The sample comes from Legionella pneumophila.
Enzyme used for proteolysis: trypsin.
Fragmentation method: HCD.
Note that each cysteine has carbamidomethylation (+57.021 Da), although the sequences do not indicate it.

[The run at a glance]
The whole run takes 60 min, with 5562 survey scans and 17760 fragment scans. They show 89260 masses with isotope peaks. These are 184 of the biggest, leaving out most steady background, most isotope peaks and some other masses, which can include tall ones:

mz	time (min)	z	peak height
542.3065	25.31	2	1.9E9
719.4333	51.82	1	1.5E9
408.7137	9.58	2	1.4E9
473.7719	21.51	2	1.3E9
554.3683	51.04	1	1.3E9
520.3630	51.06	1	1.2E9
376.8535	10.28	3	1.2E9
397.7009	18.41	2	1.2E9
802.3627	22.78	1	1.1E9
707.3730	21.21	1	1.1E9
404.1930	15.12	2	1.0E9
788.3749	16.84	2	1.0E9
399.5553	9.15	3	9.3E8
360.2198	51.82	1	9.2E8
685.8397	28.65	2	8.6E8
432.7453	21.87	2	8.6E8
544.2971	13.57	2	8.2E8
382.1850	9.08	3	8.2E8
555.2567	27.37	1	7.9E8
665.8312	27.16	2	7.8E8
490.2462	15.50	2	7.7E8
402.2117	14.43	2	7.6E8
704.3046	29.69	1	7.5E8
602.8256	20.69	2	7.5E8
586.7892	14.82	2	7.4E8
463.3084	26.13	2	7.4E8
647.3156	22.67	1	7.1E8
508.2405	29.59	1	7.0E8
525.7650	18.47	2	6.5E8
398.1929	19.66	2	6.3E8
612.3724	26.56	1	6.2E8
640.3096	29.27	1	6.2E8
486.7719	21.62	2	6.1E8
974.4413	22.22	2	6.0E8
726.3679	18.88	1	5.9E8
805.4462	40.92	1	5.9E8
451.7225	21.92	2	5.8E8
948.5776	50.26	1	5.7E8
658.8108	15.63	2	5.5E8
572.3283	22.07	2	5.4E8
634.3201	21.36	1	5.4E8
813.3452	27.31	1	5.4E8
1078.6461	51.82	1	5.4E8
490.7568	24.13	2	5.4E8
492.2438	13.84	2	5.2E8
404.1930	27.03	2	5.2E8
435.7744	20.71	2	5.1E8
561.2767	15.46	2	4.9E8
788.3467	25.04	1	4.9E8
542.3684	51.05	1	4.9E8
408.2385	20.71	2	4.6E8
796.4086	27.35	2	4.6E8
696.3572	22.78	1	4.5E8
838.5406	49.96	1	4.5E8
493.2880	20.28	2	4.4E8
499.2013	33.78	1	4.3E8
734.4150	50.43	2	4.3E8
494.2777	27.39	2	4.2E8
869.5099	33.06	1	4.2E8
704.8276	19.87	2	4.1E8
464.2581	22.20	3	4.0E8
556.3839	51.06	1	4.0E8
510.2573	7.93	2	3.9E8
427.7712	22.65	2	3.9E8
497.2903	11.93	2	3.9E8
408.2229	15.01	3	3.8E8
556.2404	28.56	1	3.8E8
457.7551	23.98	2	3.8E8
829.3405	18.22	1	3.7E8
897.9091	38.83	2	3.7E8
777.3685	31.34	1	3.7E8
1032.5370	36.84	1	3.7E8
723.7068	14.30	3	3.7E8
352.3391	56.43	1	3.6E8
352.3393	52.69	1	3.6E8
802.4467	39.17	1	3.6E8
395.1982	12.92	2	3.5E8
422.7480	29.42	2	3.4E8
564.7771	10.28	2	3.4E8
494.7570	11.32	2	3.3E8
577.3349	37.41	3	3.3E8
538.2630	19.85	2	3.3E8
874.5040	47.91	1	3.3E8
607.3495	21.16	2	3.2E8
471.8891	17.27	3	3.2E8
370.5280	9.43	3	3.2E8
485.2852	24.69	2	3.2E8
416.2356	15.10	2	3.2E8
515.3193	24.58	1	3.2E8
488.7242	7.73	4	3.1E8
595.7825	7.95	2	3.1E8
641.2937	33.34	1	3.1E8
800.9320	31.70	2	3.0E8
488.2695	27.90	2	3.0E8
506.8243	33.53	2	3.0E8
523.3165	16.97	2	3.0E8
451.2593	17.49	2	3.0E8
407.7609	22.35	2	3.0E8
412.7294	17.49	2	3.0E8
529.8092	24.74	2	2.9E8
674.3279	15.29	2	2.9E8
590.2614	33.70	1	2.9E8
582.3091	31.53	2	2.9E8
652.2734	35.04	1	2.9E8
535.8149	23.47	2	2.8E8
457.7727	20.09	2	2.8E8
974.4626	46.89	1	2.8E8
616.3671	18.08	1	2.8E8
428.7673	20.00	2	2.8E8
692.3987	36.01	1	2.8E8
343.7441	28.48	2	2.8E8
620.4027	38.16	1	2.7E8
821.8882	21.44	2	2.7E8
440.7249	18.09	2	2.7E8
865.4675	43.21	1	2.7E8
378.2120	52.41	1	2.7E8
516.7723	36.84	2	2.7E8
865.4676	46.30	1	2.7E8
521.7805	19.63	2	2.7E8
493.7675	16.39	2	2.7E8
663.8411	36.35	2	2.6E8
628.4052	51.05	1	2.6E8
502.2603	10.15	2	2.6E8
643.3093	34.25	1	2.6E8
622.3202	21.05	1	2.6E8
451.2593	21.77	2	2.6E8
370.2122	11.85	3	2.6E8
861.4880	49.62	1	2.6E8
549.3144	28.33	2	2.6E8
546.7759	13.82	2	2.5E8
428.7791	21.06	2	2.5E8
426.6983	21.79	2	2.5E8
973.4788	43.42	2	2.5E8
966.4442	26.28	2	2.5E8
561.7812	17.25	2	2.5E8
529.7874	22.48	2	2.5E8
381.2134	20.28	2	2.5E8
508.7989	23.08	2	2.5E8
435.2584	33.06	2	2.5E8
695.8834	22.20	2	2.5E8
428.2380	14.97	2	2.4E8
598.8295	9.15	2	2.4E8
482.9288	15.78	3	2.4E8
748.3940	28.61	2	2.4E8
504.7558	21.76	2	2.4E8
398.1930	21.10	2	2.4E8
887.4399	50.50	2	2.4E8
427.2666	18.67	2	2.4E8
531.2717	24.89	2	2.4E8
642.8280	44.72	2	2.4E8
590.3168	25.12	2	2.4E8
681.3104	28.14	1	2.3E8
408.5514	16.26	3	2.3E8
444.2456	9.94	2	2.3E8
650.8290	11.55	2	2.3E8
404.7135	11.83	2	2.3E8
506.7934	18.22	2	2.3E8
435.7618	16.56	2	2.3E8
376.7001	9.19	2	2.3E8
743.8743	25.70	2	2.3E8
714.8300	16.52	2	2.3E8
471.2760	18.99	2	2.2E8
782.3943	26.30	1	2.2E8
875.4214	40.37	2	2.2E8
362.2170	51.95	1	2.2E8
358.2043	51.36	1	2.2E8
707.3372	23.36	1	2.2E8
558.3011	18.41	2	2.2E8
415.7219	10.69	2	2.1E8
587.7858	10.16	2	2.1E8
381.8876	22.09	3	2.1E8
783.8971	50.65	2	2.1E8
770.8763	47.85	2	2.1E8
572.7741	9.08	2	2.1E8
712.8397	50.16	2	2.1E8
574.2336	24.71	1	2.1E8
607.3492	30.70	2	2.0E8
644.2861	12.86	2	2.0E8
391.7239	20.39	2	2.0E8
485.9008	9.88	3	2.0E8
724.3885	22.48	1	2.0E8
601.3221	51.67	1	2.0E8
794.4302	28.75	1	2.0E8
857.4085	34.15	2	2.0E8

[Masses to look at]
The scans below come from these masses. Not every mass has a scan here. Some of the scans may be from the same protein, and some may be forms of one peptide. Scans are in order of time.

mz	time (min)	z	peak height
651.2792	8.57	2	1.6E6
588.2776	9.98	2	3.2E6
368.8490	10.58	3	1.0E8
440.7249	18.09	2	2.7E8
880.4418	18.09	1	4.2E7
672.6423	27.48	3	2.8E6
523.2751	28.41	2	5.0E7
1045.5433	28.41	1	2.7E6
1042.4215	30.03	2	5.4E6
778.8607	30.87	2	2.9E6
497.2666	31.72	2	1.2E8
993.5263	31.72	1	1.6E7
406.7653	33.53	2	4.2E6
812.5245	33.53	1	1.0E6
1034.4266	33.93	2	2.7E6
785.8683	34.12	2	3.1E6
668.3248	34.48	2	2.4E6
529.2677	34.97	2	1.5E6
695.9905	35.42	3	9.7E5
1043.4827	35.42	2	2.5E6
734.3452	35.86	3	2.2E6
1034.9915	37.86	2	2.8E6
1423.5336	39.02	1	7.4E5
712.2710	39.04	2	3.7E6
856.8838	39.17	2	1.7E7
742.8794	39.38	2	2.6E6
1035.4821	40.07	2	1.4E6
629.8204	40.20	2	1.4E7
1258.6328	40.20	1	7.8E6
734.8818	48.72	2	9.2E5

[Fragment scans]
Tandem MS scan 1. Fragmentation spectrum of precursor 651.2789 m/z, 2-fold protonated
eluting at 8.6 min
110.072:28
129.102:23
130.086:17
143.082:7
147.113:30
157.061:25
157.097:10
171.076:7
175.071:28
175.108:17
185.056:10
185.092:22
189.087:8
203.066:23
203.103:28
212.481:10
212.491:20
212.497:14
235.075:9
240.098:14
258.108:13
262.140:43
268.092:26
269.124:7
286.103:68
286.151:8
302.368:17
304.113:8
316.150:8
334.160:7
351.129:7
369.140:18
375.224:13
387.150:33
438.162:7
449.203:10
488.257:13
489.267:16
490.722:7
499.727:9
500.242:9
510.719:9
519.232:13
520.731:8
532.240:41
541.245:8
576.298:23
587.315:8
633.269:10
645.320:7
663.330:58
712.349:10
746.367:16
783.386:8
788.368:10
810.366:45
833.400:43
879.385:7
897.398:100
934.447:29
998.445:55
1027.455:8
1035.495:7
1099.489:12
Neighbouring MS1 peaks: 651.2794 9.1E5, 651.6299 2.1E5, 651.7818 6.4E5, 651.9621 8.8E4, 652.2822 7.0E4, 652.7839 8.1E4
Proposed peptides:
1) DSTTSM(+15.99)SSNLDK (0.99)
From: DUF945 domain-containing protein (JBJ86_08235, A0AAN5T1A0)
Labelled peaks:
y1	147.113
y2	262.140
y3	375.224
y4	489.267
y5	576.298
y6	663.330
y7	810.366
y8	897.398
y8(2+)	449.203
y9	998.445
y9(2+)	499.727
y10	1099.489
b2	203.066
b3	304.113
y1-H2O	129.102
y1-NH3	130.086
y6-H2O	645.320
y7-CH4SO	746.367
y8-CH4SO	833.400
y8-H2O	879.385
y9-CH4SO	934.447
y9-H2O(2+)	490.722
y10-CH4SO	1035.495
y10-H2O(2+)	541.245
b2-H2O	185.056
b3-H2O	286.103
b4-H2O	387.150
a2	175.071
internal ST-H2O	171.076
internal TT-CO	175.108
internal TT-H2O	185.092
internal ST	189.087
internal TT	203.103
internal SM(+15.99)	235.075

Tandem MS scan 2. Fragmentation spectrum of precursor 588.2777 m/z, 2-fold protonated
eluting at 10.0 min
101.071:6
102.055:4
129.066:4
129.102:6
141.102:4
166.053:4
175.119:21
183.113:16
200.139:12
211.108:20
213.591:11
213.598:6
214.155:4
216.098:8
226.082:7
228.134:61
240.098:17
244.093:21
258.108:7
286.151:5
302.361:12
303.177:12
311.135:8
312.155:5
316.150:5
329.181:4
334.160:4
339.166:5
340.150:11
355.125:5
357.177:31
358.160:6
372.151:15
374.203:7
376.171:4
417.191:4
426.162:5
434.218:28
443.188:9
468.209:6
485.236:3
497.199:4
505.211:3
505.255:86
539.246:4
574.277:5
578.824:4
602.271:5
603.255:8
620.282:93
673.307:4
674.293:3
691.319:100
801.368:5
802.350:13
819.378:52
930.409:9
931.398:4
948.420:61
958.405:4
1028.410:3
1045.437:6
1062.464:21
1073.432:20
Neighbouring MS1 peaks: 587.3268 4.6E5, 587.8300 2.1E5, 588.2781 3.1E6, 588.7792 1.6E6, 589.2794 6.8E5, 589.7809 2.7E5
Proposed peptides:
1) INEQAN(+0.98)AMQR (0.99)
From: DUF945 domain-containing protein (JBJ86_08235, A0AAN5T1A0)
Labelled peaks:
y1	175.119
y2	303.177
y3	434.218
y4	505.255
y5	620.282
y6	691.319
y7	819.378
y8	948.420
y9	1062.464
b2	228.134
b3	357.177
b4	485.236
y2-NH3	286.151
y3-NH3	417.191
y5-NH3	603.255
y6-NH3	674.293
y7-NH3	802.350
y8-H2O	930.409
y8-NH3	931.398
y9-NH3	1045.437
b2-NH3	211.108
b3-H2O	339.166
b3-NH3	340.150
b4-NH3	468.209
b5-NH3	539.246
a2	200.139
a3	329.181
internal NE-CO	216.098
internal NE-H2O	226.082
internal EQ-H2O	240.098
internal NE	244.093
internal EQ	258.108
internal NEQ	372.151
internal NEQA	443.188
imm. Q	101.071
imm. E	102.055

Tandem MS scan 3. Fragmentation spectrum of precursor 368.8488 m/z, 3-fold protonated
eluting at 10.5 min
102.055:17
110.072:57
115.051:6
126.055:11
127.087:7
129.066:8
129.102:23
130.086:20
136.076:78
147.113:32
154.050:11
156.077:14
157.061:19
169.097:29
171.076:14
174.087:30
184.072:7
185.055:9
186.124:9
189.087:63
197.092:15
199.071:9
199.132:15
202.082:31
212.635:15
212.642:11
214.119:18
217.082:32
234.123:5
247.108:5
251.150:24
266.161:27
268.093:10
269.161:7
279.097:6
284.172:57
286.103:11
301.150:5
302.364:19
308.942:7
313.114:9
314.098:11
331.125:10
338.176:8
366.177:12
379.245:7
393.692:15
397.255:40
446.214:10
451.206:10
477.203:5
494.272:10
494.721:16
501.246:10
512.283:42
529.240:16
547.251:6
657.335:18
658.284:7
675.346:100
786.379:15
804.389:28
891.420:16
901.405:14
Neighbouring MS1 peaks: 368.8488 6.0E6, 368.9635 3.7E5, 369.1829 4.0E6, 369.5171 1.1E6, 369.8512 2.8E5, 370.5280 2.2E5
Proposed peptides:
1) VNSEYDLHK (0.99)
From: DUF945 domain-containing protein (JBJ86_08235, A0AAN5T1A0)
Labelled peaks:
y1	147.113
y2	284.172
y3	397.255
y3(2+)	199.132
y4	512.283
y5	675.346
y5(2+)	338.176
y6	804.389
y7	891.420
y7(2+)	446.214
b2	214.119
b3	301.150
y1-H2O	129.102
y1-NH3	130.086
y2-H2O	266.161
y3-H2O	379.245
y4-H2O	494.272
y5-H2O	657.335
y6-H2O	786.379
y6-H2O(2+)	393.692
y8-NH3(2+)	494.721
b2-NH3	197.092
a2	186.124
internal NS-CO	174.087
internal NS-H2O	184.072
internal SE-CO	189.087
internal SE-H2O	199.071
internal NS	202.082
internal SE	217.082
internal LH	251.150
internal YD	279.097
internal NSE-H2O	313.114
internal NSE	331.125
internal DLH	366.177
internal YDLH	529.240
imm. E	102.055
imm. H	110.072
imm. Y	136.076

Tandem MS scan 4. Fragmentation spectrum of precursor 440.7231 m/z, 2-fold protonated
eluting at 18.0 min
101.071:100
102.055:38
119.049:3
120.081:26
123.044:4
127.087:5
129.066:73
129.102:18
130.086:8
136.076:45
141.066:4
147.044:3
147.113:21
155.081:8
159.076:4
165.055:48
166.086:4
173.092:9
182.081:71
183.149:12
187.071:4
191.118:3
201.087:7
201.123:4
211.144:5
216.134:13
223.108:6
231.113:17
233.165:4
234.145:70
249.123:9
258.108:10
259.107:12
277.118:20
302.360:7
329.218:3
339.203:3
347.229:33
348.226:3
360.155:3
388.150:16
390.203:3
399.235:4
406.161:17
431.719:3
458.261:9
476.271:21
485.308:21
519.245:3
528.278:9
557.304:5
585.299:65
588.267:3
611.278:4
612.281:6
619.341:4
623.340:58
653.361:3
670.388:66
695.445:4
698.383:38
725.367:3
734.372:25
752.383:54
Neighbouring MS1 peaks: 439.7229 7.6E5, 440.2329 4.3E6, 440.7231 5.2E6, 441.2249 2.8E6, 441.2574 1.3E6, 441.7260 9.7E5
Proposed peptides:
1) GAEFEISK (0.99)
From: DUF945 domain-containing protein (JBJ86_08235, A0AAN5T1A0)
Labelled peaks:
y1	147.113
y2	234.145
y3	347.229
y4	476.271
y5	623.340
y6	752.383
b2	129.066
b3	258.108
y1-H2O	129.102
y1-NH3	130.086
y2-H2O	216.134
y3-H2O	329.218
y4-H2O	458.261
y6-H2O	734.372
a2	101.071
precursor-H2O(2+)	431.719
internal AE-CO	173.092
internal AE	201.087
internal IS	201.123
internal EF-CO	249.123
internal EF-H2O	259.107
internal EF	277.118
internal EFE-H2O	388.150
internal FEI	390.203
internal EFE	406.161
internal EFEI	519.245
imm. E	102.055
imm. F	120.081

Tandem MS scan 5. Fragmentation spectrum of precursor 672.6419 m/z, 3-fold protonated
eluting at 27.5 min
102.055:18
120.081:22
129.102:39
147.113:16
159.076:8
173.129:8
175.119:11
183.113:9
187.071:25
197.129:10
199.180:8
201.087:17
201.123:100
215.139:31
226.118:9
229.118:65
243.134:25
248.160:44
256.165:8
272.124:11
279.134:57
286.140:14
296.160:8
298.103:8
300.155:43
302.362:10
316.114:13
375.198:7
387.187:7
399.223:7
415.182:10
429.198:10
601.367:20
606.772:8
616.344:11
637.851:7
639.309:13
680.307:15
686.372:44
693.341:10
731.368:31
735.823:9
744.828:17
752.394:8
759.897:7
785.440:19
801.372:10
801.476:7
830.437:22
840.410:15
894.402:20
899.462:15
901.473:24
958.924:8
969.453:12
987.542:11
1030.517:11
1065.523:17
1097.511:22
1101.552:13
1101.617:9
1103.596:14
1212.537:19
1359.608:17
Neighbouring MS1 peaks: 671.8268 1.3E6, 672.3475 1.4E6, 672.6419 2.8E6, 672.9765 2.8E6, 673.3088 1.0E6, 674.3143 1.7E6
Proposed peptides:
1) VEGEIEFDGAEFSKDDTK (0.99)
From: DUF945 domain-containing protein (JBJ86_08235, A0AAN5T1A0)
Labelled peaks:
y1	147.113
y2	248.160
y6	693.341
y7	840.410
y8	969.453
y10	1097.511
y11	1212.537
y11(2+)	606.772
y12	1359.608
y12(2+)	680.307
y13(2+)	744.828
y14(2+)	801.372
y16(2+)	894.402
y17(2+)	958.924
b2	229.118
b3	286.140
b4	415.182
y1-H2O	129.102
y13-H2O(2+)	735.823
a2	201.123
a4	387.187
internal EGE-H2O	298.103
internal GEI	300.155
internal EGE	316.114
internal EGEI	429.198
imm. E	102.055
imm. F	120.081
Probable co-eluting peptide: ELAEAVDQIAER, charge 2, m/z 672.34; its peaks: y1 175.119, b2 243.134, y3 375.198, y5 616.344, y6 731.368, y7 830.437, y8 901.473, y9 1030.517, y10 1101.552

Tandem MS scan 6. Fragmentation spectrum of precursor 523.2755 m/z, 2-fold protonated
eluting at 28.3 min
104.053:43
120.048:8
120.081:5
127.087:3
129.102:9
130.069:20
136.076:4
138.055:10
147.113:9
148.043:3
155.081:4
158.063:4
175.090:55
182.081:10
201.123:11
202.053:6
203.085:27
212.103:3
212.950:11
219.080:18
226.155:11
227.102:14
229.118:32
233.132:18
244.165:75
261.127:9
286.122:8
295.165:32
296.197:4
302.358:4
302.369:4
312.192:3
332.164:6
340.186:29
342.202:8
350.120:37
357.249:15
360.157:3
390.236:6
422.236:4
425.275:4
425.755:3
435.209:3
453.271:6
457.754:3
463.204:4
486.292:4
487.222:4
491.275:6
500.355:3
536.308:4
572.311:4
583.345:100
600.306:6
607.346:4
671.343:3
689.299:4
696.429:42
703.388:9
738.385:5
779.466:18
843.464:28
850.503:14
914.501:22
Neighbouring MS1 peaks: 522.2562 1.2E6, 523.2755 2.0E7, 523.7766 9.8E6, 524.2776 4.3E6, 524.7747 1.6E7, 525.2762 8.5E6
Proposed peptides:
1) MAM(+15.99)LPELPK (0.99)
From: DUF945 domain-containing protein (JBJ86_08235, A0AAN5T1A0)
Labelled peaks:
y1	147.113
y2	244.165
y3	357.249
y4	486.292
y5	583.345
y6	696.429
y7	843.464
y7(2+)	422.236
y8	914.501
y8(2+)	457.754
b2	203.085
b3	350.120
b4	463.204
b6	689.299
y1-H2O	129.102
y2-H2O	226.155
y7-CH4SO	779.466
y7-CH4SO(2+)	390.236
y8-CH4SO	850.503
y8-CH4SO(2+)	425.755
b3-CH4SO	286.122
b7-CH4SO	738.385
a2	175.090
a4	435.209
precursor-CH4SO(2+)	491.275
internal AM(+15.99)	219.080
internal PE	227.102
internal M(+15.99)L-CO	233.132
internal M(+15.99)L	261.127
internal AM(+15.99)L	332.164
internal LPE	340.186
internal LPEL	453.271
internal M(+15.99)LPE	487.222
imm. M	104.053

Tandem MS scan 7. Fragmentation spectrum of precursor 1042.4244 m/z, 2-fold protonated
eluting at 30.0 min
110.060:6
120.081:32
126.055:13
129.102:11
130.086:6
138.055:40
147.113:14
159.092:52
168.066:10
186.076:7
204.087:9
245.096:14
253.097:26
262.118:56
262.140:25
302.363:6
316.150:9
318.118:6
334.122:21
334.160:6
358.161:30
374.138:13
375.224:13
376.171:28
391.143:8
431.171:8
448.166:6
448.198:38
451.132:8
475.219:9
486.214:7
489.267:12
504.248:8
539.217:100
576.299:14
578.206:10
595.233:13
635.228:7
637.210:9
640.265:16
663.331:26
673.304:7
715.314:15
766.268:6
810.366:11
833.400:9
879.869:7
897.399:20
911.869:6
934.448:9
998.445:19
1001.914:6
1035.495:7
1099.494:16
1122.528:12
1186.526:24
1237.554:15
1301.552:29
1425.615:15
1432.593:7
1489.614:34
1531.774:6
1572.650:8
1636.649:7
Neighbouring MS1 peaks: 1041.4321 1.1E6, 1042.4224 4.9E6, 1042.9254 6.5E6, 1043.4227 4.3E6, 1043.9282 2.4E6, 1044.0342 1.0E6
Compared with scan 1, this peptide measures about 782.29 Da heavier. Shared peaks include that scan's y3, y4, y5, y6, y7, y8, y9 and y10.
Proposed peptides:
1) FNWM(+15.99)GMDSTTSM(+15.99)SSNLDK (0.99)
From: DUF945 domain-containing protein (JBJ86_08235, A0AAN5T1A0)
Labelled peaks:
y1	147.113
y2	262.140
y3	375.224
y4	489.267
y5	576.299
y6	663.331
y7	810.366
y8	897.399
y9	998.445
y10	1099.494
y11	1186.526
y12	1301.552
y13	1432.593
y14	1489.614
y15	1636.649
y16(2+)	911.869
b2	262.118
b3	448.198
b4	595.233
y1-H2O	129.102
y1-NH3	130.086
y8-CH4SO	833.400
y9-CH4SO	934.448
y10-CH4SO	1035.495
y11-CH4SO	1122.528
y12-CH4SO	1237.554
y14-CH4SO	1425.615
y15-CH4SO	1572.650
y16-CH4SO(2+)	879.869
b3-NH3	431.171
b4-NH3	578.206
b5-NH3	635.228
b6-NH3	766.268
internal WM(+15.99)	334.122
internal WM(+15.99)G	391.143
internal NWM(+15.99)	448.166
internal M(+15.99)GMD	451.132
imm. F	120.081
imm. W	159.092

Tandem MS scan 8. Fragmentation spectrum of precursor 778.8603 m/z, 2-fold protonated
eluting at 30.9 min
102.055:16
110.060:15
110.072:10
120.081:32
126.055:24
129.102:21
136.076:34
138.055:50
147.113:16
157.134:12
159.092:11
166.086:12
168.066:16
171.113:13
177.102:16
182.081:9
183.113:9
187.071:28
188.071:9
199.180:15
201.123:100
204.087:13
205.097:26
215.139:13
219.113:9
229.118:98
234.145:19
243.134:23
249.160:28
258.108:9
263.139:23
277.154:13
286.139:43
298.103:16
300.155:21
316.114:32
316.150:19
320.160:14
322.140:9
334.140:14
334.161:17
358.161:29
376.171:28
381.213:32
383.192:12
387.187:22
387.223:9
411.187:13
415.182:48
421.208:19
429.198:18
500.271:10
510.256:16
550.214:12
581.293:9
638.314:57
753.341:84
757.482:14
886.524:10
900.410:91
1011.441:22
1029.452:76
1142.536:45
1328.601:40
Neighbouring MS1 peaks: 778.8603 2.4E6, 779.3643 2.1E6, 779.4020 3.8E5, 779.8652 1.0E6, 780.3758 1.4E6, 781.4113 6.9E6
Compared with scan 5, the neutral mass is about 459.20 Da lighter. Shared peaks include that scan's b2, b3, b4 and y1. Moved by the same mass: that scan's y6 to 234.145 (y2 here), y7 to 381.213 (y3 here), y8 to 510.256 (y4 here), y10 to 638.314 (y6 here), y11 to 753.341 (y7 here).
Proposed peptides:
1) VEGEIEFDGAEFSK (0.99)
From: DUF945 domain-containing protein (JBJ86_08235, A0AAN5T1A0)
Labelled peaks:
y1	147.113
y2	234.145
y3	381.213
y4	510.256
y5	581.293
y6	638.314
y7	753.341
y8	900.410
y9	1029.452
y10	1142.536
y12	1328.601
b2	229.118
b3	286.139
b4	415.182
y1-H2O	129.102
y9-H2O	1011.441
a2	201.123
a4	387.187
internal EG	187.071
internal EI-CO	215.139
internal EI	243.134
internal GAE	258.108
internal EGE-H2O	298.103
internal GEI	300.155
internal EGE	316.114
internal EGEI	429.198
imm. E	102.055
imm. F	120.081

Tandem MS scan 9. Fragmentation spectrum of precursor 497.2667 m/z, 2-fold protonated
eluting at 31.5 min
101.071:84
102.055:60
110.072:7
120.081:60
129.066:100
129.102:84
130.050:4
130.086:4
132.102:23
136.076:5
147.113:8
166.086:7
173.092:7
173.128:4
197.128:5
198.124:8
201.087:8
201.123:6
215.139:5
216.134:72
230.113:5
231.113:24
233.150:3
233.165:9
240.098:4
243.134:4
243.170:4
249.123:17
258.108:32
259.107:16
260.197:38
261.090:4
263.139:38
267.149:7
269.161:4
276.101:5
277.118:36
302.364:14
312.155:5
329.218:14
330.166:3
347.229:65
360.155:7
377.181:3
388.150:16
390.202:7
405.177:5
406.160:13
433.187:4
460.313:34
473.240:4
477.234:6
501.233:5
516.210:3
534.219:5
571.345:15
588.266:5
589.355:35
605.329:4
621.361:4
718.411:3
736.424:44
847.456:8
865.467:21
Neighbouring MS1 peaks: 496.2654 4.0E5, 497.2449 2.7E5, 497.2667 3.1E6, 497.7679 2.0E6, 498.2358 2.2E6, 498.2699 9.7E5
Against scan 4, the neutral mass is about 113.09 Da heavier. Recurring here: scan 4's b2 and b3. Shifted by that mass: scan 4's y1 to 260.197 (y2 here), y2 to 347.229 (y3 here), y3 to 460.313 (y4 here), y4 to 589.355 (y5 here), y5 to 736.424 (y6 here).
Proposed peptides:
1) GAEFEISKL (0.99)
From: DUF945 domain-containing protein (JBJ86_08235, A0AAN5T1A0)
Labelled peaks:
y1	132.102
y2	260.197
y3	347.229
y4	460.313
y5	589.355
y6	736.424
y7	865.467
b2	129.066
b3	258.108
b4	405.177
b5	534.219
y2-NH3	243.170
y3-H2O	329.218
y5-H2O	571.345
y6-H2O	718.411
y7-H2O	847.456
b3-H2O	240.098
b5-H2O	516.210
a2	101.071
a3	230.113
a4	377.181
internal AE-CO	173.092
internal IS-CO	173.128
internal SK-H2O	198.124
internal AE	201.087
internal IS	201.123
internal EI-CO	215.139
internal SK	216.134
internal EI	243.134
internal EF-CO	249.123
internal EF-H2O	259.107
internal EF	277.118
internal EIS-H2O	312.155
internal EIS	330.166
internal EFE-H2O	388.150
internal FEI	390.202
internal EFE	406.160
internal FEIS	477.234
imm. E	102.055
imm. F	120.081

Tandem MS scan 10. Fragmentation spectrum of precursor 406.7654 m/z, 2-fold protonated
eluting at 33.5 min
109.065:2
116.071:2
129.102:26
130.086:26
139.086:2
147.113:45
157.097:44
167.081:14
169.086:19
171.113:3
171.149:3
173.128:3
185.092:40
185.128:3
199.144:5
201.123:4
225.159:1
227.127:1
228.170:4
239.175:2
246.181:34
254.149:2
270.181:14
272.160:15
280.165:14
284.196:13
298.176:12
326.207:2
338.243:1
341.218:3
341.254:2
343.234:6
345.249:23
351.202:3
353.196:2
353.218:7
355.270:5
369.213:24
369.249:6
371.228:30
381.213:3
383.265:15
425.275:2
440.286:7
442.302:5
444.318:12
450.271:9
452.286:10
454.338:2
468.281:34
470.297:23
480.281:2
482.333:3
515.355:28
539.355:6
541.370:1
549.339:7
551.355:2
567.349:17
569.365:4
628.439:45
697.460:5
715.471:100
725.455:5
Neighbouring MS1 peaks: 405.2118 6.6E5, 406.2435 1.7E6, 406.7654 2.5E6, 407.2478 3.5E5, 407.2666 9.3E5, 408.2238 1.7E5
Proposed peptides:
1) PSLAVVVK (0.99)
From: DUF945 domain-containing protein (JBJ86_08235, A0AAN5T1A0)
Labelled peaks:
y1	147.113
y2	246.181
y3	345.249
y4	444.318
y5	515.355
y6	628.439
y7	715.471
b2	185.092
b3	298.176
b4	369.213
b5	468.281
b6	567.349
y1-H2O	129.102
y1-NH3	130.086
y2-H2O	228.170
y7-H2O	697.460
b2-H2O	167.081
b3-H2O	280.165
b4-H2O	351.202
b5-H2O	450.271
b6-H2O	549.339
a2	157.097
a3	270.181
a4	341.218
a5	440.286
a6	539.355
internal AV	171.113
internal VV-CO	171.149
internal SL-CO	173.128
internal LA	185.128
internal VV	199.144
internal SL	201.123
internal SLA-H2O	254.149
internal SLA	272.160
internal LAV	284.196
internal AVVV	369.249
internal SLAV	371.228
internal LAVV	383.265

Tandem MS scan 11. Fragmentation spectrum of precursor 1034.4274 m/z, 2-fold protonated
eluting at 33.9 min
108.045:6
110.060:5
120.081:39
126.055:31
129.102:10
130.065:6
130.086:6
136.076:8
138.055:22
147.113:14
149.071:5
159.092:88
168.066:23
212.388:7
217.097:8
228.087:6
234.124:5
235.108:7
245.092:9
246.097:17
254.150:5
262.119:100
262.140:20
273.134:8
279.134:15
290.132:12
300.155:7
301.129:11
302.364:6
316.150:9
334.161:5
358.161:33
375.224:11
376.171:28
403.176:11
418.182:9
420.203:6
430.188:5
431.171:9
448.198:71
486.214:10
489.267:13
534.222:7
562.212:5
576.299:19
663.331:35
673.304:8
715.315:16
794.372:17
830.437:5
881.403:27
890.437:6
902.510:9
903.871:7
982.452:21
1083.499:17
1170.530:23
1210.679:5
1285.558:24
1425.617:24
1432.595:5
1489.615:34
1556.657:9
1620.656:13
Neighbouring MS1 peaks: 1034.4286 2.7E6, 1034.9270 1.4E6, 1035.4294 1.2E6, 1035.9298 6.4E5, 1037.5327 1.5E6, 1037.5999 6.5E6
Relative to scan 7, this peptide measures about 15.99 Da lighter. The peaks in common include scan 7's y1, y2, y3, y4, y5, y6, y13 and y14. Shifted by that mass: scan 7's y7 to 794.372, y8 to 881.403, y9 to 982.452, y10 to 1083.499, y11 to 1170.530.
Proposed peptides:
1) FNWMGM(+15.99)DSTTSMSSNLDK (0.99)
From: DUF945 domain-containing protein (JBJ86_08235, A0AAN5T1A0)
Labelled peaks:
y1	147.113
y2	262.140
y3	375.224
y4	489.267
y5	576.299
y6	663.331
y7	794.372
y8	881.403
y9	982.452
y10	1083.499
y11	1170.530
y12	1285.558
y13	1432.595
y14	1489.615
y15	1620.656
y16(2+)	903.871
b2	262.119
b3	448.198
y1-H2O	129.102
y1-NH3	130.086
y14-CH4SO	1425.617
y15-CH4SO	1556.657
b2-NH3	245.092
b3-H2O	430.188
b3-NH3	431.171
b4-NH3	562.212
a2	234.124
a3	420.203
internal NW-CO	273.134
internal NW	301.129
imm. F	120.081
imm. W	159.092

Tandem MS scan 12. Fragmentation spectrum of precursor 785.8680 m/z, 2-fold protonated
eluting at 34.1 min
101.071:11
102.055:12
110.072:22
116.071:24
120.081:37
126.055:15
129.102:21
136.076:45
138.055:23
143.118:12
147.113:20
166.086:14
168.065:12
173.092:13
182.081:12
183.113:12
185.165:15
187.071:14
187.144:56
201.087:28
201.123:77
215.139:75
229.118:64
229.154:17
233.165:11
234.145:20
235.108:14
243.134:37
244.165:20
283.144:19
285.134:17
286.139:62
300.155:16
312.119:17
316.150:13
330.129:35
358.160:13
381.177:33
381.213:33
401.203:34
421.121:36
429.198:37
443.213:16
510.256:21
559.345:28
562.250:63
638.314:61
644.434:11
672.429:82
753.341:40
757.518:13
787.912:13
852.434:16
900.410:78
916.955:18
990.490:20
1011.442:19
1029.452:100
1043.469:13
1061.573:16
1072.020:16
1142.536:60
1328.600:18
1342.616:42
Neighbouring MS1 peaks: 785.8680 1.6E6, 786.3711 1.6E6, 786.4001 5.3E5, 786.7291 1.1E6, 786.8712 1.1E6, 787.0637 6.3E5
Against scan 8, the neutral mass is about 14.02 Da heavier. Shared peaks include that scan's y2, y3, y4, y6, y7, y8, y9 and y10. Shifted by that mass: scan 8's b4 to 429.198, y12 to 1342.616.
Proposed peptides:
1) VEGE(+14.02)IEFDGAEFSK (0.70)
2) VE(+14.02)GEIEFDGAEFSK (0.20)
These differ only in where the modification sits.
From: DUF945 domain-containing protein (JBJ86_08235, A0AAN5T1A0)
Labelled peaks (first sequence):
y1	147.113
y2	234.145
y3	381.213
y4	510.256
y6	638.314
y7	753.341
y8	900.410
y9	1029.452
y10	1142.536
y12	1342.616
b2	229.118
b3	286.139
b4	429.198
y1-H2O	129.102
y9-H2O	1011.442
b10-H2O	1043.469
a2	201.123
a4	401.203
internal GE(+14.02)-CO	173.092
internal EG	187.071
internal GE(+14.02)	201.087
internal IE-CO	215.139
internal FS	235.108
internal IE	243.134
internal EGE(+14.02)-H2O	312.119
internal EGE(+14.02)	330.129
internal EGE(+14.02)I	443.213
imm. E	102.055
imm. F	120.081

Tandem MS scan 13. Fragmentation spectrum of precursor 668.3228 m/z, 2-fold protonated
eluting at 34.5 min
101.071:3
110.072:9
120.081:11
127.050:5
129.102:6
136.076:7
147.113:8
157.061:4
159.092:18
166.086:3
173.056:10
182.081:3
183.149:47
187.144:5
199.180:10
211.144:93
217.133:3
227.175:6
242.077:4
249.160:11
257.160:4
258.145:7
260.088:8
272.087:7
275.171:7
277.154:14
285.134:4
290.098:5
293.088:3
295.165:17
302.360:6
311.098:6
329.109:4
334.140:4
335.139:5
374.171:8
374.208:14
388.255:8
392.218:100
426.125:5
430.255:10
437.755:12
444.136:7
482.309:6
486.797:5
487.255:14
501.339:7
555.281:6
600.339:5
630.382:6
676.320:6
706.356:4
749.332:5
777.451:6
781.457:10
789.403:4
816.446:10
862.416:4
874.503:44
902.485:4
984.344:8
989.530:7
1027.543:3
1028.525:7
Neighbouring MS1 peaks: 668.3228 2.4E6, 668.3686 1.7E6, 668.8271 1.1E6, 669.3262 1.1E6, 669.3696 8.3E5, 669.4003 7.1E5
Proposed peptides:
1) GDSSN(+0.98)PFELIQK (0.99)
From: DUF945 domain-containing protein (JBJ86_08235, A0AAN5T1A0)
Labelled peaks:
y1	147.113
y2	275.171
y3	388.255
y4	501.339
y5	630.382
y6	777.451
y7	874.503
y7(2+)	437.755
y8	989.530
b2	173.056
b3	260.088
y1-H2O	129.102
y2-H2O	257.160
y2-NH3	258.145
b3-H2O	242.077
b4-H2O	329.109
b5-H2O	444.136
internal DSS-H2O	272.087
internal DSS	290.098
internal PFE	374.171
internal PFEL	487.255
internal PFELI	600.339
imm. Q	101.071
imm. F	120.081

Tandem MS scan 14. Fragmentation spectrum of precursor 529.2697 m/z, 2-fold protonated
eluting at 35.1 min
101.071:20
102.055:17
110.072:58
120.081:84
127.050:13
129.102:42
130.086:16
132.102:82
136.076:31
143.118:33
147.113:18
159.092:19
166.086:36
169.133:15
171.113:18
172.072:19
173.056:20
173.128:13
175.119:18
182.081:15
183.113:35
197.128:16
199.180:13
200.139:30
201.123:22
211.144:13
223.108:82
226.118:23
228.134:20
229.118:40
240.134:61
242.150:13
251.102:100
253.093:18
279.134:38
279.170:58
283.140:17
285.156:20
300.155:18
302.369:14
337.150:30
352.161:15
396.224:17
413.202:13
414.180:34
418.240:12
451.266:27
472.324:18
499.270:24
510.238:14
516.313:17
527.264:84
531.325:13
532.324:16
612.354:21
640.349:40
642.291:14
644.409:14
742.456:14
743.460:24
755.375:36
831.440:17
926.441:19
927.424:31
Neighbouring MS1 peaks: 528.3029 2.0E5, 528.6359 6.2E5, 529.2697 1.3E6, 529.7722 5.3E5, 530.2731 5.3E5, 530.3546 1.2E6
Proposed peptides:
1) LPQGMIDGNL (0.99)
From: DUF945 domain-containing protein (JBJ86_08235, A0AAN5T1A0)
Labelled peaks:
y1	132.102
b2	211.144
b4	396.224
b5	527.264
b6	640.349
b7	755.375
b9	926.441
y2-H2O	228.134
y2-NH3	229.118
y3-H2O	285.156
y9-NH3	927.424
b5-NH3	510.238
a5	499.270
a6	612.354
internal PQG	283.140
internal PQGM	414.180
internal PQGMID	642.291
imm. Q	101.071

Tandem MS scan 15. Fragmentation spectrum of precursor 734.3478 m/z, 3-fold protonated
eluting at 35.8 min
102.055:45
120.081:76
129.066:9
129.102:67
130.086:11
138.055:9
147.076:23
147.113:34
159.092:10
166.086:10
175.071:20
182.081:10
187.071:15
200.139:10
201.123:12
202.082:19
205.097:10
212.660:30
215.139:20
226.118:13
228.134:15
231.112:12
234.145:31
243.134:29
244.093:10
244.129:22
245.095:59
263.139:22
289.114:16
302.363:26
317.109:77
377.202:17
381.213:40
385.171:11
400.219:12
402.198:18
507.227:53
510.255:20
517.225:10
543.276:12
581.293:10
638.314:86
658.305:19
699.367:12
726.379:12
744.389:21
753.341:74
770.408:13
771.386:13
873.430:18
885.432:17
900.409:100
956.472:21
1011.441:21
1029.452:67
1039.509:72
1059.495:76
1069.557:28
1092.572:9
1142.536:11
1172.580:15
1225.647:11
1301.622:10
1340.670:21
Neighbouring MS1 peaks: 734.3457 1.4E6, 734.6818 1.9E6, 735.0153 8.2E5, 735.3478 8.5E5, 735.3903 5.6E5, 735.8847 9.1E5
Compared with scan 8, the neutral mass is about 644.32 Da heavier. Recurring here: that scan's y3, y4, y5, y6, y7, y8, y9 and y10. Shifted by that mass: that scan's b2 to 873.430 (b8 here), b4 to 1059.495 (b10 here).
Proposed peptides:
1) SSNLDKVEGEIEFDGAEFSK (0.99)
From: DUF945 domain-containing protein (JBJ86_08235, A0AAN5T1A0)
Labelled peaks:
y1	147.113
y2	234.145
y3	381.213
y4	510.255
y5	581.293
y6	638.314
y7	753.341
y8	900.409
y9	1029.452
y10	1142.536
b2	175.071
b3	289.114
b4	402.198
b5	517.225
b7	744.389
b8	873.430
b10	1059.495
b11	1172.580
b12	1301.622
y1-H2O	129.102
y1-NH3	130.086
y9-H2O	1011.441
b4-NH3	385.171
b7-H2O	726.379
a2	147.076
internal GA	129.066
internal EG	187.071
internal NL-CO	200.139
internal SN	202.082
internal EI-CO	215.139
internal NL	228.134
internal EI	243.134
internal DGA	244.093
internal DK	244.129
imm. E	102.055
imm. F	120.081

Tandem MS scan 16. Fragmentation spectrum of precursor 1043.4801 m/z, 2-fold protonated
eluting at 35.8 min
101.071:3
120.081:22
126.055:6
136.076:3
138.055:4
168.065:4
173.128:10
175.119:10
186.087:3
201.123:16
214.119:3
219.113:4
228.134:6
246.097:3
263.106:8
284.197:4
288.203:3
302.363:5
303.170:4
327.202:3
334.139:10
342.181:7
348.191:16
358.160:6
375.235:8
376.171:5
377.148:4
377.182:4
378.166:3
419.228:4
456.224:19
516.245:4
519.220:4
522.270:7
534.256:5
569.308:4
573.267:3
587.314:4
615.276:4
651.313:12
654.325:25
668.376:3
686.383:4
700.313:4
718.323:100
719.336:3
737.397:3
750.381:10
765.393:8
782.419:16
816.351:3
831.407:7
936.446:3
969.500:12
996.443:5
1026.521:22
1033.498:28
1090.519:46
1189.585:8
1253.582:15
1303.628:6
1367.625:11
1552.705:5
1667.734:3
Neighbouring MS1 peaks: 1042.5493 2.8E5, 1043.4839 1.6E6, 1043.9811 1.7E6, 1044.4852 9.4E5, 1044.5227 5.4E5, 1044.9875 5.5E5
Proposed peptides:
1) SLFAN(+0.98)GQNYGPGEVEM(+15.99)SLR (0.99)
From: DUF945 domain-containing protein (JBJ86_08235, A0AAN5T1A0)
Labelled peaks:
y1	175.119
y2	288.203
y3	375.235
y4	522.270
y5	651.313
y6	750.381
y8	936.446
y9	1033.498
y10	1090.519
y11	1253.582
y12	1367.625
y14	1552.705
y15	1667.734
b2	201.123
b3	348.191
b4	419.228
b5	534.256
b7	719.336
b9	996.443
y5-CH4SO	587.314
y6-CH4SO	686.383
y9-CH4SO	969.500
y10-CH4SO	1026.521
y11-CH4SO	1189.585
y12-CH4SO	1303.628
b5-H2O	516.245
b6-H2O	573.267
b8-NH3	816.351
a2	173.128
internal GQ	186.087
internal FA	219.113
internal FAN(+0.98)	334.139
internal EVE	358.160
imm. Q	101.071
imm. F	120.081
imm. Y	136.076

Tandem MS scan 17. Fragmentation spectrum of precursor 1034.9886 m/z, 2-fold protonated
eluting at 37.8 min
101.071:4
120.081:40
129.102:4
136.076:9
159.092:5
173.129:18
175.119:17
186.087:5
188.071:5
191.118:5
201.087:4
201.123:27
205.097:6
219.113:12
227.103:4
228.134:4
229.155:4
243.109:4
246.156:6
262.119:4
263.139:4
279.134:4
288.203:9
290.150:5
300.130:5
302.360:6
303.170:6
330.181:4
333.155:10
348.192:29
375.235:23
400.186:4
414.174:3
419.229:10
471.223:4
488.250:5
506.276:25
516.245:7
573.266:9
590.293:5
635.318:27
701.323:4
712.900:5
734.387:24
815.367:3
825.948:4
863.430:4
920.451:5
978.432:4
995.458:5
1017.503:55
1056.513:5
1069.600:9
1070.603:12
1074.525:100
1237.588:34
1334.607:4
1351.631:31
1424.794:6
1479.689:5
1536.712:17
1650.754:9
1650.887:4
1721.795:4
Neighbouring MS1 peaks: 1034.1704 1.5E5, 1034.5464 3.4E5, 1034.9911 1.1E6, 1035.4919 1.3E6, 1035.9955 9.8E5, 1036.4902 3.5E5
Relative to scan 16, this peptide measures about 16.98 Da lighter. Recurring here: scan 16's b2, b3, b4, y1, y2 and y3. Shifted by that mass: that scan's y15 to 1650.754.
Proposed peptides:
1) SLFANGQNYGPGEVEMSLR (0.99)
From: DUF945 domain-containing protein (JBJ86_08235, A0AAN5T1A0)
Labelled peaks:
y1	175.119
y2	288.203
y3	375.235
y4	506.276
y5	635.318
y6	734.387
y7	863.430
y8	920.451
y9	1017.503
y10	1074.525
y11	1237.588
y12	1351.631
y13	1479.689
y14	1536.712
y15	1650.754
y16	1721.795
b2	201.123
b3	348.192
b4	419.229
b6	590.293
b9	995.458
y10-H2O	1056.513
y12-NH3	1334.607
b3-H2O	330.181
b5-NH3	516.245
b6-NH3	573.266
b7-NH3	701.323
b8-NH3	815.367
b9-NH3	978.432
a2	173.129
internal AN	186.087
internal FA-CO	191.118
internal FA	219.113
internal QN	243.109
internal NGQ	300.130
internal FAN	333.155
internal NGQN	414.174
imm. Q	101.071
imm. F	120.081
imm. Y	136.076

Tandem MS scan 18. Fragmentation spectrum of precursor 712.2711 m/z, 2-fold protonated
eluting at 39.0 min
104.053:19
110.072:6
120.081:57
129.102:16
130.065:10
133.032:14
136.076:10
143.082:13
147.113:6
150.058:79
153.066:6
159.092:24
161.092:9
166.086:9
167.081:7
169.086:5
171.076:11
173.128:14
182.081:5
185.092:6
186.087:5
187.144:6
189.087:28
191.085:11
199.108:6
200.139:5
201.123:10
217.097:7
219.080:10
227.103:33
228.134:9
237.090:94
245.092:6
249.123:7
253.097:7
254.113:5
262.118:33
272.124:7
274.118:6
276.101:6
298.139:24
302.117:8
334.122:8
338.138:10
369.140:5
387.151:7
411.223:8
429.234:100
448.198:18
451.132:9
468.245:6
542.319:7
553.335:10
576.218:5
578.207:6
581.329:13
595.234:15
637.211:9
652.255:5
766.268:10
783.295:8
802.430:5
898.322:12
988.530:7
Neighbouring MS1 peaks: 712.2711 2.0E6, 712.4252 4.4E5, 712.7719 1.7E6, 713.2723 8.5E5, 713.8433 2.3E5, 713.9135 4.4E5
Compared with scan 11, the neutral mass is about 644.31 Da lighter. The peaks in common include scan 11's b2 and b3. Shifted by that mass: that scan's y7 to 150.058 (y1 here), y8 to 237.090 (y2 here), y9 to 338.138 (y3 here).
Proposed peptides:
1) FNWM(+15.99)GMDSTTSM (0.98)
From: DUF945 domain-containing protein (JBJ86_08235, A0AAN5T1A0)
Labelled peaks:
y1	150.058
y2	237.090
y3	338.138
b2	262.118
b3	448.198
b4	595.234
b5	652.255
b6	783.295
b7	898.322
y2-H2O	219.080
b2-NH3	245.092
b4-NH3	578.207
b6-NH3	766.268
internal ST-CO	161.092
internal ST-H2O	171.076
internal ST	189.087
internal WM(+15.99)	334.122
internal M(+15.99)GMD	451.132
imm. M	104.053
imm. F	120.081
imm. W	159.092

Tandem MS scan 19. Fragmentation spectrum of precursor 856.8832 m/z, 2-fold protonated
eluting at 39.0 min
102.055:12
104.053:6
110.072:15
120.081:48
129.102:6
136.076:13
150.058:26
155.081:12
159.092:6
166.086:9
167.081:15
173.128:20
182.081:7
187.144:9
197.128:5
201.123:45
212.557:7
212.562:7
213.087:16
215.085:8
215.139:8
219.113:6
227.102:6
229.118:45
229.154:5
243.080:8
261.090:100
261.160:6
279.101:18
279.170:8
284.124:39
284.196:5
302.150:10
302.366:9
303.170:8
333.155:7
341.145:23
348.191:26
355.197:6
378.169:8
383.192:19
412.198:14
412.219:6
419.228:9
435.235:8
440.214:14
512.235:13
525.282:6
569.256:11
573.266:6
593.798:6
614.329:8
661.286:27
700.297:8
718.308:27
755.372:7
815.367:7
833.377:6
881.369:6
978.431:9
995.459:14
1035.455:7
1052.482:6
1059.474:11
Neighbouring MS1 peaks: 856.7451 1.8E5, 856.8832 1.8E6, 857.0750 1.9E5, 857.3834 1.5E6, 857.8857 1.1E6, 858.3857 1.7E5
Compared with scan 17, this peptide measures about 356.21 Da lighter. The peaks in common include that scan's b2, b3, b4 and b9. Shifted by that mass: scan 17's y5 to 279.101 (y2 here), y6 to 378.169 (y3 here), y9 to 661.286 (y6 here), y10 to 718.308 (y7 here), y11 to 881.369 (y8 here).
Proposed peptides:
1) SLFANGQNYGPGEVEM (0.99)
From: DUF945 domain-containing protein (JBJ86_08235, A0AAN5T1A0)
Labelled peaks:
y1	150.058
y2	279.101
y3	378.169
y6	661.286
y7	718.308
y8	881.369
b2	201.123
b3	348.191
b4	419.228
b9	995.459
b10	1052.482
y2-H2O	261.090
y7-H2O	700.297
b6-NH3	573.266
b8-NH3	815.367
b9-NH3	978.431
b10-NH3	1035.455
a2	173.128
internal GP	155.081
internal FA	219.113
internal EV	229.118
internal LF	261.160
internal PGE	284.124
internal FAN	333.155
internal GPGE	341.145
internal PGEV	383.192
internal PGEVE	512.235
imm. E	102.055
imm. M	104.053
imm. F	120.081
imm. Y	136.076

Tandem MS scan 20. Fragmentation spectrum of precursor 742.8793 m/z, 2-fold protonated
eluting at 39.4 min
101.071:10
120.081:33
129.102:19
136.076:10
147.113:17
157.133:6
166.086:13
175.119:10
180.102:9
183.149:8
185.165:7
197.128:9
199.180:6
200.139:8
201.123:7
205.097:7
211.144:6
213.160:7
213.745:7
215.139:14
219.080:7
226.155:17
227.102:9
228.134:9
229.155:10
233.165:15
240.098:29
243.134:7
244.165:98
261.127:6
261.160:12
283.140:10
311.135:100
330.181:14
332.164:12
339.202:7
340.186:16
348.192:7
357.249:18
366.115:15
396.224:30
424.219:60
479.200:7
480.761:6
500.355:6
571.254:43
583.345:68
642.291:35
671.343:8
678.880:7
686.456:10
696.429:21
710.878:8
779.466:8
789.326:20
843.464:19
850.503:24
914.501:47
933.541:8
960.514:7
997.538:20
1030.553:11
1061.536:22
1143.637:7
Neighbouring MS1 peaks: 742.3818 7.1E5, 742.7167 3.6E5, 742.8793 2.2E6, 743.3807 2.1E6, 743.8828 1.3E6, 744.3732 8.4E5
Compared with scan 6, the neutral mass is about 439.21 Da heavier. The peaks in common include that scan's y1, y2, y3, y5, y6, y7 and y8. Shifted by that mass: that scan's b2 to 642.291 (b6 here), b3 to 789.326 (b7 here).
Proposed peptides:
1) (-17.03)-QQALM(+15.99)AM(+15.99)LPELPK (0.99)
From: DUF945 domain-containing protein (JBJ86_08235, A0AAN5T1A0)
Labelled peaks:
y1	147.113
y2	244.165
y3	357.249
y5	583.345
y6	696.429
y7	843.464
y8	914.501
y9	1061.536
b2	240.098
b3	311.135
b4	424.219
b5	571.254
b6	642.291
b7	789.326
y1-H2O	129.102
y2-H2O	226.155
y7-CH4SO	779.466
y8-CH4SO	850.503
y9-CH4SO	997.538
a3	283.140
a4	396.224
precursor-CH4SO(2+)	710.878
internal LP-CO	183.149
internal LP	211.144
internal EL-CO	215.139
internal M(+15.99)A	219.080
internal PE	227.102
internal EL	243.134
internal LM(+15.99)	261.127
internal ALM(+15.99)	332.164
internal LPE	340.186
internal M(+15.99)AM(+15.99)	366.115
internal LM(+15.99)AM(+15.99)	479.200
imm. Q	101.071

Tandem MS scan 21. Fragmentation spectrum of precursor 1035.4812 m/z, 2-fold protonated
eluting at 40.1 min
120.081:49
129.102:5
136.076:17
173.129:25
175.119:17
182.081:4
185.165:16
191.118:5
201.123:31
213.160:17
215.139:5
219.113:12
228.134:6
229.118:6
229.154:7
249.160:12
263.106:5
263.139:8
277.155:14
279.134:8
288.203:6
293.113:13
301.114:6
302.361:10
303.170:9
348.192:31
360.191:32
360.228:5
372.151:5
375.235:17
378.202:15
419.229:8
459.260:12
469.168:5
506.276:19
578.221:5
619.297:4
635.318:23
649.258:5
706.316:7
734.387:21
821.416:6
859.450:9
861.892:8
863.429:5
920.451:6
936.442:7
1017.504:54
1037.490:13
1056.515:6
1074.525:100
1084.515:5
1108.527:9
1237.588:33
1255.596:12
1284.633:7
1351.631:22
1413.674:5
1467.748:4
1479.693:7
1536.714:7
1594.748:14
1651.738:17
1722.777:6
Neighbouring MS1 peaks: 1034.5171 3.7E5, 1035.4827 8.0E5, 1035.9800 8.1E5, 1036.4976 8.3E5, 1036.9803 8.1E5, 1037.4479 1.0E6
Compared with scan 17, the neutral mass is about 0.99 Da heavier. Shared peaks include scan 17's y7, y8, y9, y10, y11, y12, y13 and y14. Moved by the same mass: that scan's y15 to 1651.738, y16 to 1722.777.
Proposed peptides:
1) SLFAN(+0.98)GQNYGPGEVEMSLR (0.99)
From: DUF945 domain-containing protein (JBJ86_08235, A0AAN5T1A0)
Labelled peaks:
y1	175.119
y2	288.203
y3	375.235
y4	506.276
y5	635.318
y6	734.387
y7	863.429
y8	920.451
y9	1017.504
y10	1074.525
y11	1237.588
y11(2+)	619.297
y12	1351.631
y13	1479.693
y14	1536.714
y15	1651.738
y16	1722.777
y16(2+)	861.892
b2	201.123
b3	348.192
b4	419.229
y10-H2O	1056.515
a2	173.129
internal FA-CO	191.118
internal FA	219.113
internal EV	229.118
internal N(+0.98)GQ	301.114
internal AN(+0.98)GQ	372.151
imm. F	120.081
imm. Y	136.076

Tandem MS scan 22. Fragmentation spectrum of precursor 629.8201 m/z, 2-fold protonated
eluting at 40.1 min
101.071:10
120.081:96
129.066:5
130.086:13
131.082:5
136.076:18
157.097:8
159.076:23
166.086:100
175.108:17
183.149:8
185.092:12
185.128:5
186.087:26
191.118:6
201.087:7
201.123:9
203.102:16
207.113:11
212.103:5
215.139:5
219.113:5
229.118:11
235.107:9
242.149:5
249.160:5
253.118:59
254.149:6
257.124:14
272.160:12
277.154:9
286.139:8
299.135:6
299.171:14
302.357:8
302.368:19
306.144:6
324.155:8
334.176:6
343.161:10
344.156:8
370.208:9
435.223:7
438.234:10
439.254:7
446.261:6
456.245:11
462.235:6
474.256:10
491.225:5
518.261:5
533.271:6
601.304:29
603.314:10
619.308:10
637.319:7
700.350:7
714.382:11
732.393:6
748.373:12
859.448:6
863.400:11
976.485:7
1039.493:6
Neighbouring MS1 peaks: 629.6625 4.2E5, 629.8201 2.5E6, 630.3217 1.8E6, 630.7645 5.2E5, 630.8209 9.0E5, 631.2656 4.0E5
Proposed peptides:
1) TTTGLYLGQASF (0.99)
From: DUF945 domain-containing protein (JBJ86_08235, A0AAN5T1A0)
Labelled peaks:
y1	166.086
y2	253.118
y3	324.155
b2	203.102
b5	474.256
b6	637.319
y2-H2O	235.107
y3-H2O	306.144
y5-H2O	491.225
b2-H2O	185.092
b3-H2O	286.139
b4-H2O	343.161
b5-H2O	456.245
b6-H2O	619.308
b7-H2O	732.393
a2	175.108
a5	446.261
internal TG-CO	131.082
internal TG	159.076
internal GQ	186.087
internal LY-CO	249.160
internal TGL-H2O	254.149
internal GQA	257.124
internal TGL	272.160
internal LY	277.154
internal LGQ	299.171
internal GLY	334.176
internal GQAS	344.156
internal LGQA	370.208
internal TGLY	435.223
internal YLGQ	462.235
imm. Q	101.071
imm. F	120.081
imm. Y	136.076

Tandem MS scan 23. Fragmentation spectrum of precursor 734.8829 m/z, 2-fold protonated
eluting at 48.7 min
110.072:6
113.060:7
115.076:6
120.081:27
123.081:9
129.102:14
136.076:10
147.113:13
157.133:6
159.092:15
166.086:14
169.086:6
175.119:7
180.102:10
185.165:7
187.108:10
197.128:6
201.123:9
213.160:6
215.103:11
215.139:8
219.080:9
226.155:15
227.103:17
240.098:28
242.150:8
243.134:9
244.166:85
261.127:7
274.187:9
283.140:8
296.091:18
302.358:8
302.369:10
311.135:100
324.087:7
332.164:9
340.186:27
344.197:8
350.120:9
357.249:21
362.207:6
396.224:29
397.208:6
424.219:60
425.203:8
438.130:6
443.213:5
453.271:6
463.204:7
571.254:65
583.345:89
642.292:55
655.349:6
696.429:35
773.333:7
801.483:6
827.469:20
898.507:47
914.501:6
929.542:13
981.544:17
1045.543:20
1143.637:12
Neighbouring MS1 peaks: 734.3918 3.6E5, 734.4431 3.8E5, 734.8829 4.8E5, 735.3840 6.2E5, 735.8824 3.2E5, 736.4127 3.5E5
Compared with scan 20, this peptide measures about 15.99 Da lighter. Recurring here: that scan's b4, b5, b6, y1, y2, y3, y5 and y6. Shifted by that mass: scan 20's b7 to 773.333, y7 to 827.469, y8 to 898.507, y9 to 1045.543.
Proposed peptides:
1) (-17.03)-QQALM(+15.99)AMLPELPK (0.99)
From: DUF945 domain-containing protein (JBJ86_08235, A0AAN5T1A0)
Labelled peaks:
y1	147.113
y2	244.166
y3	357.249
y5	583.345
y6	696.429
y7	827.469
y8	898.507
y9	1045.543
b2	240.098
b3	311.135
b4	424.219
b5	571.254
b6	642.292
b7	773.333
y1-H2O	129.102
y2-H2O	226.155
y9-CH4SO	981.544
a3	283.140
a4	396.224
internal EL-CO	215.139
internal M(+15.99)A	219.080
internal PE	227.103
internal EL	243.134
internal LM(+15.99)	261.127
internal ALM(+15.99)	332.164
internal LPE	340.186
internal M(+15.99)AM	350.120
internal LPEL	453.271
internal LM(+15.99)AM	463.204

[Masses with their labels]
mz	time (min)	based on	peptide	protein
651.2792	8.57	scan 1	DSTTSM(+15.99)SSNLDK	DUF945 domain-containing protein (A0AAN5T1A0)
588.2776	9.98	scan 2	INEQAN(+0.98)AMQR	DUF945 domain-containing protein (A0AAN5T1A0)
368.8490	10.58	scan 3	VNSEYDLHK	DUF945 domain-containing protein (A0AAN5T1A0)
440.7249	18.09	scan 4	GAEFEISK	DUF945 domain-containing protein (A0AAN5T1A0)
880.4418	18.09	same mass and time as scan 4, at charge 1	GAEFEISK	DUF945 domain-containing protein (A0AAN5T1A0)
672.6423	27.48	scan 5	VEGEIEFDGAEFSKDDTK	DUF945 domain-containing protein (A0AAN5T1A0)
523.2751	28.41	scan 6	MAM(+15.99)LPELPK	DUF945 domain-containing protein (A0AAN5T1A0)
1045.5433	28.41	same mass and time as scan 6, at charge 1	MAM(+15.99)LPELPK	DUF945 domain-containing protein (A0AAN5T1A0)
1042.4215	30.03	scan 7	FNWM(+15.99)GMDSTTSM(+15.99)SSNLDK	DUF945 domain-containing protein (A0AAN5T1A0)
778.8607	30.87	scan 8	VEGEIEFDGAEFSK	DUF945 domain-containing protein (A0AAN5T1A0)
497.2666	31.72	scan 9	GAEFEISKL	DUF945 domain-containing protein (A0AAN5T1A0)
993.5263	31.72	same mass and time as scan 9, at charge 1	GAEFEISKL	DUF945 domain-containing protein (A0AAN5T1A0)
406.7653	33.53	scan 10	PSLAVVVK	DUF945 domain-containing protein (A0AAN5T1A0)
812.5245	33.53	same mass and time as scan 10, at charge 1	PSLAVVVK	DUF945 domain-containing protein (A0AAN5T1A0)
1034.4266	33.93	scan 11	FNWMGM(+15.99)DSTTSMSSNLDK	DUF945 domain-containing protein (A0AAN5T1A0)
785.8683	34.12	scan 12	VEGE(+14.02)IEFDGAEFSK (site uncertain)	DUF945 domain-containing protein (A0AAN5T1A0)
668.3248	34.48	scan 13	GDSSN(+0.98)PFELIQK	DUF945 domain-containing protein (A0AAN5T1A0)
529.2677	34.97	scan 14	LPQGMIDGNL	DUF945 domain-containing protein (A0AAN5T1A0)
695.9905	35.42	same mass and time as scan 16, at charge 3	SLFAN(+0.98)GQNYGPGEVEM(+15.99)SLR	DUF945 domain-containing protein (A0AAN5T1A0)
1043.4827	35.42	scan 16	SLFAN(+0.98)GQNYGPGEVEM(+15.99)SLR	DUF945 domain-containing protein (A0AAN5T1A0)
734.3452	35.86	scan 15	SSNLDKVEGEIEFDGAEFSK	DUF945 domain-containing protein (A0AAN5T1A0)
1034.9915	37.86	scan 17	SLFANGQNYGPGEVEMSLR	DUF945 domain-containing protein (A0AAN5T1A0)
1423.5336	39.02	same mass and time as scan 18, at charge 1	FNWM(+15.99)GMDSTTSM	DUF945 domain-containing protein (A0AAN5T1A0)
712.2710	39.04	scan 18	FNWM(+15.99)GMDSTTSM	DUF945 domain-containing protein (A0AAN5T1A0)
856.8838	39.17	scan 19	SLFANGQNYGPGEVEM	DUF945 domain-containing protein (A0AAN5T1A0)
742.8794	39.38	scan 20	(-17.03)-QQALM(+15.99)AM(+15.99)LPELPK	DUF945 domain-containing protein (A0AAN5T1A0)
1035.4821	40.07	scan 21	SLFAN(+0.98)GQNYGPGEVEMSLR	DUF945 domain-containing protein (A0AAN5T1A0)
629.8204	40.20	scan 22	TTTGLYLGQASF	DUF945 domain-containing protein (A0AAN5T1A0)
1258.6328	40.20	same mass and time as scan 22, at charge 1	TTTGLYLGQASF	DUF945 domain-containing protein (A0AAN5T1A0)
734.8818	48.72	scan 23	(-17.03)-QQALM(+15.99)AMLPELPK	DUF945 domain-containing protein (A0AAN5T1A0)

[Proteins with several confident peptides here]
- Scans 1, 2, 3, 4, 5, 6, 7, 8, 9, 10, 11, 12, 13, 14, 15, 16, 17, 18, 19, 20, 21, 22 and 23: 18 peptides of DUF945 domain-containing protein (JBJ86_08235, A0AAN5T1A0). These scans cover residues 182-217, 223-243, 246-253, 286-304, 314-323, 330-342, 347-355, 359-368 and 375-386 of its 494 residues.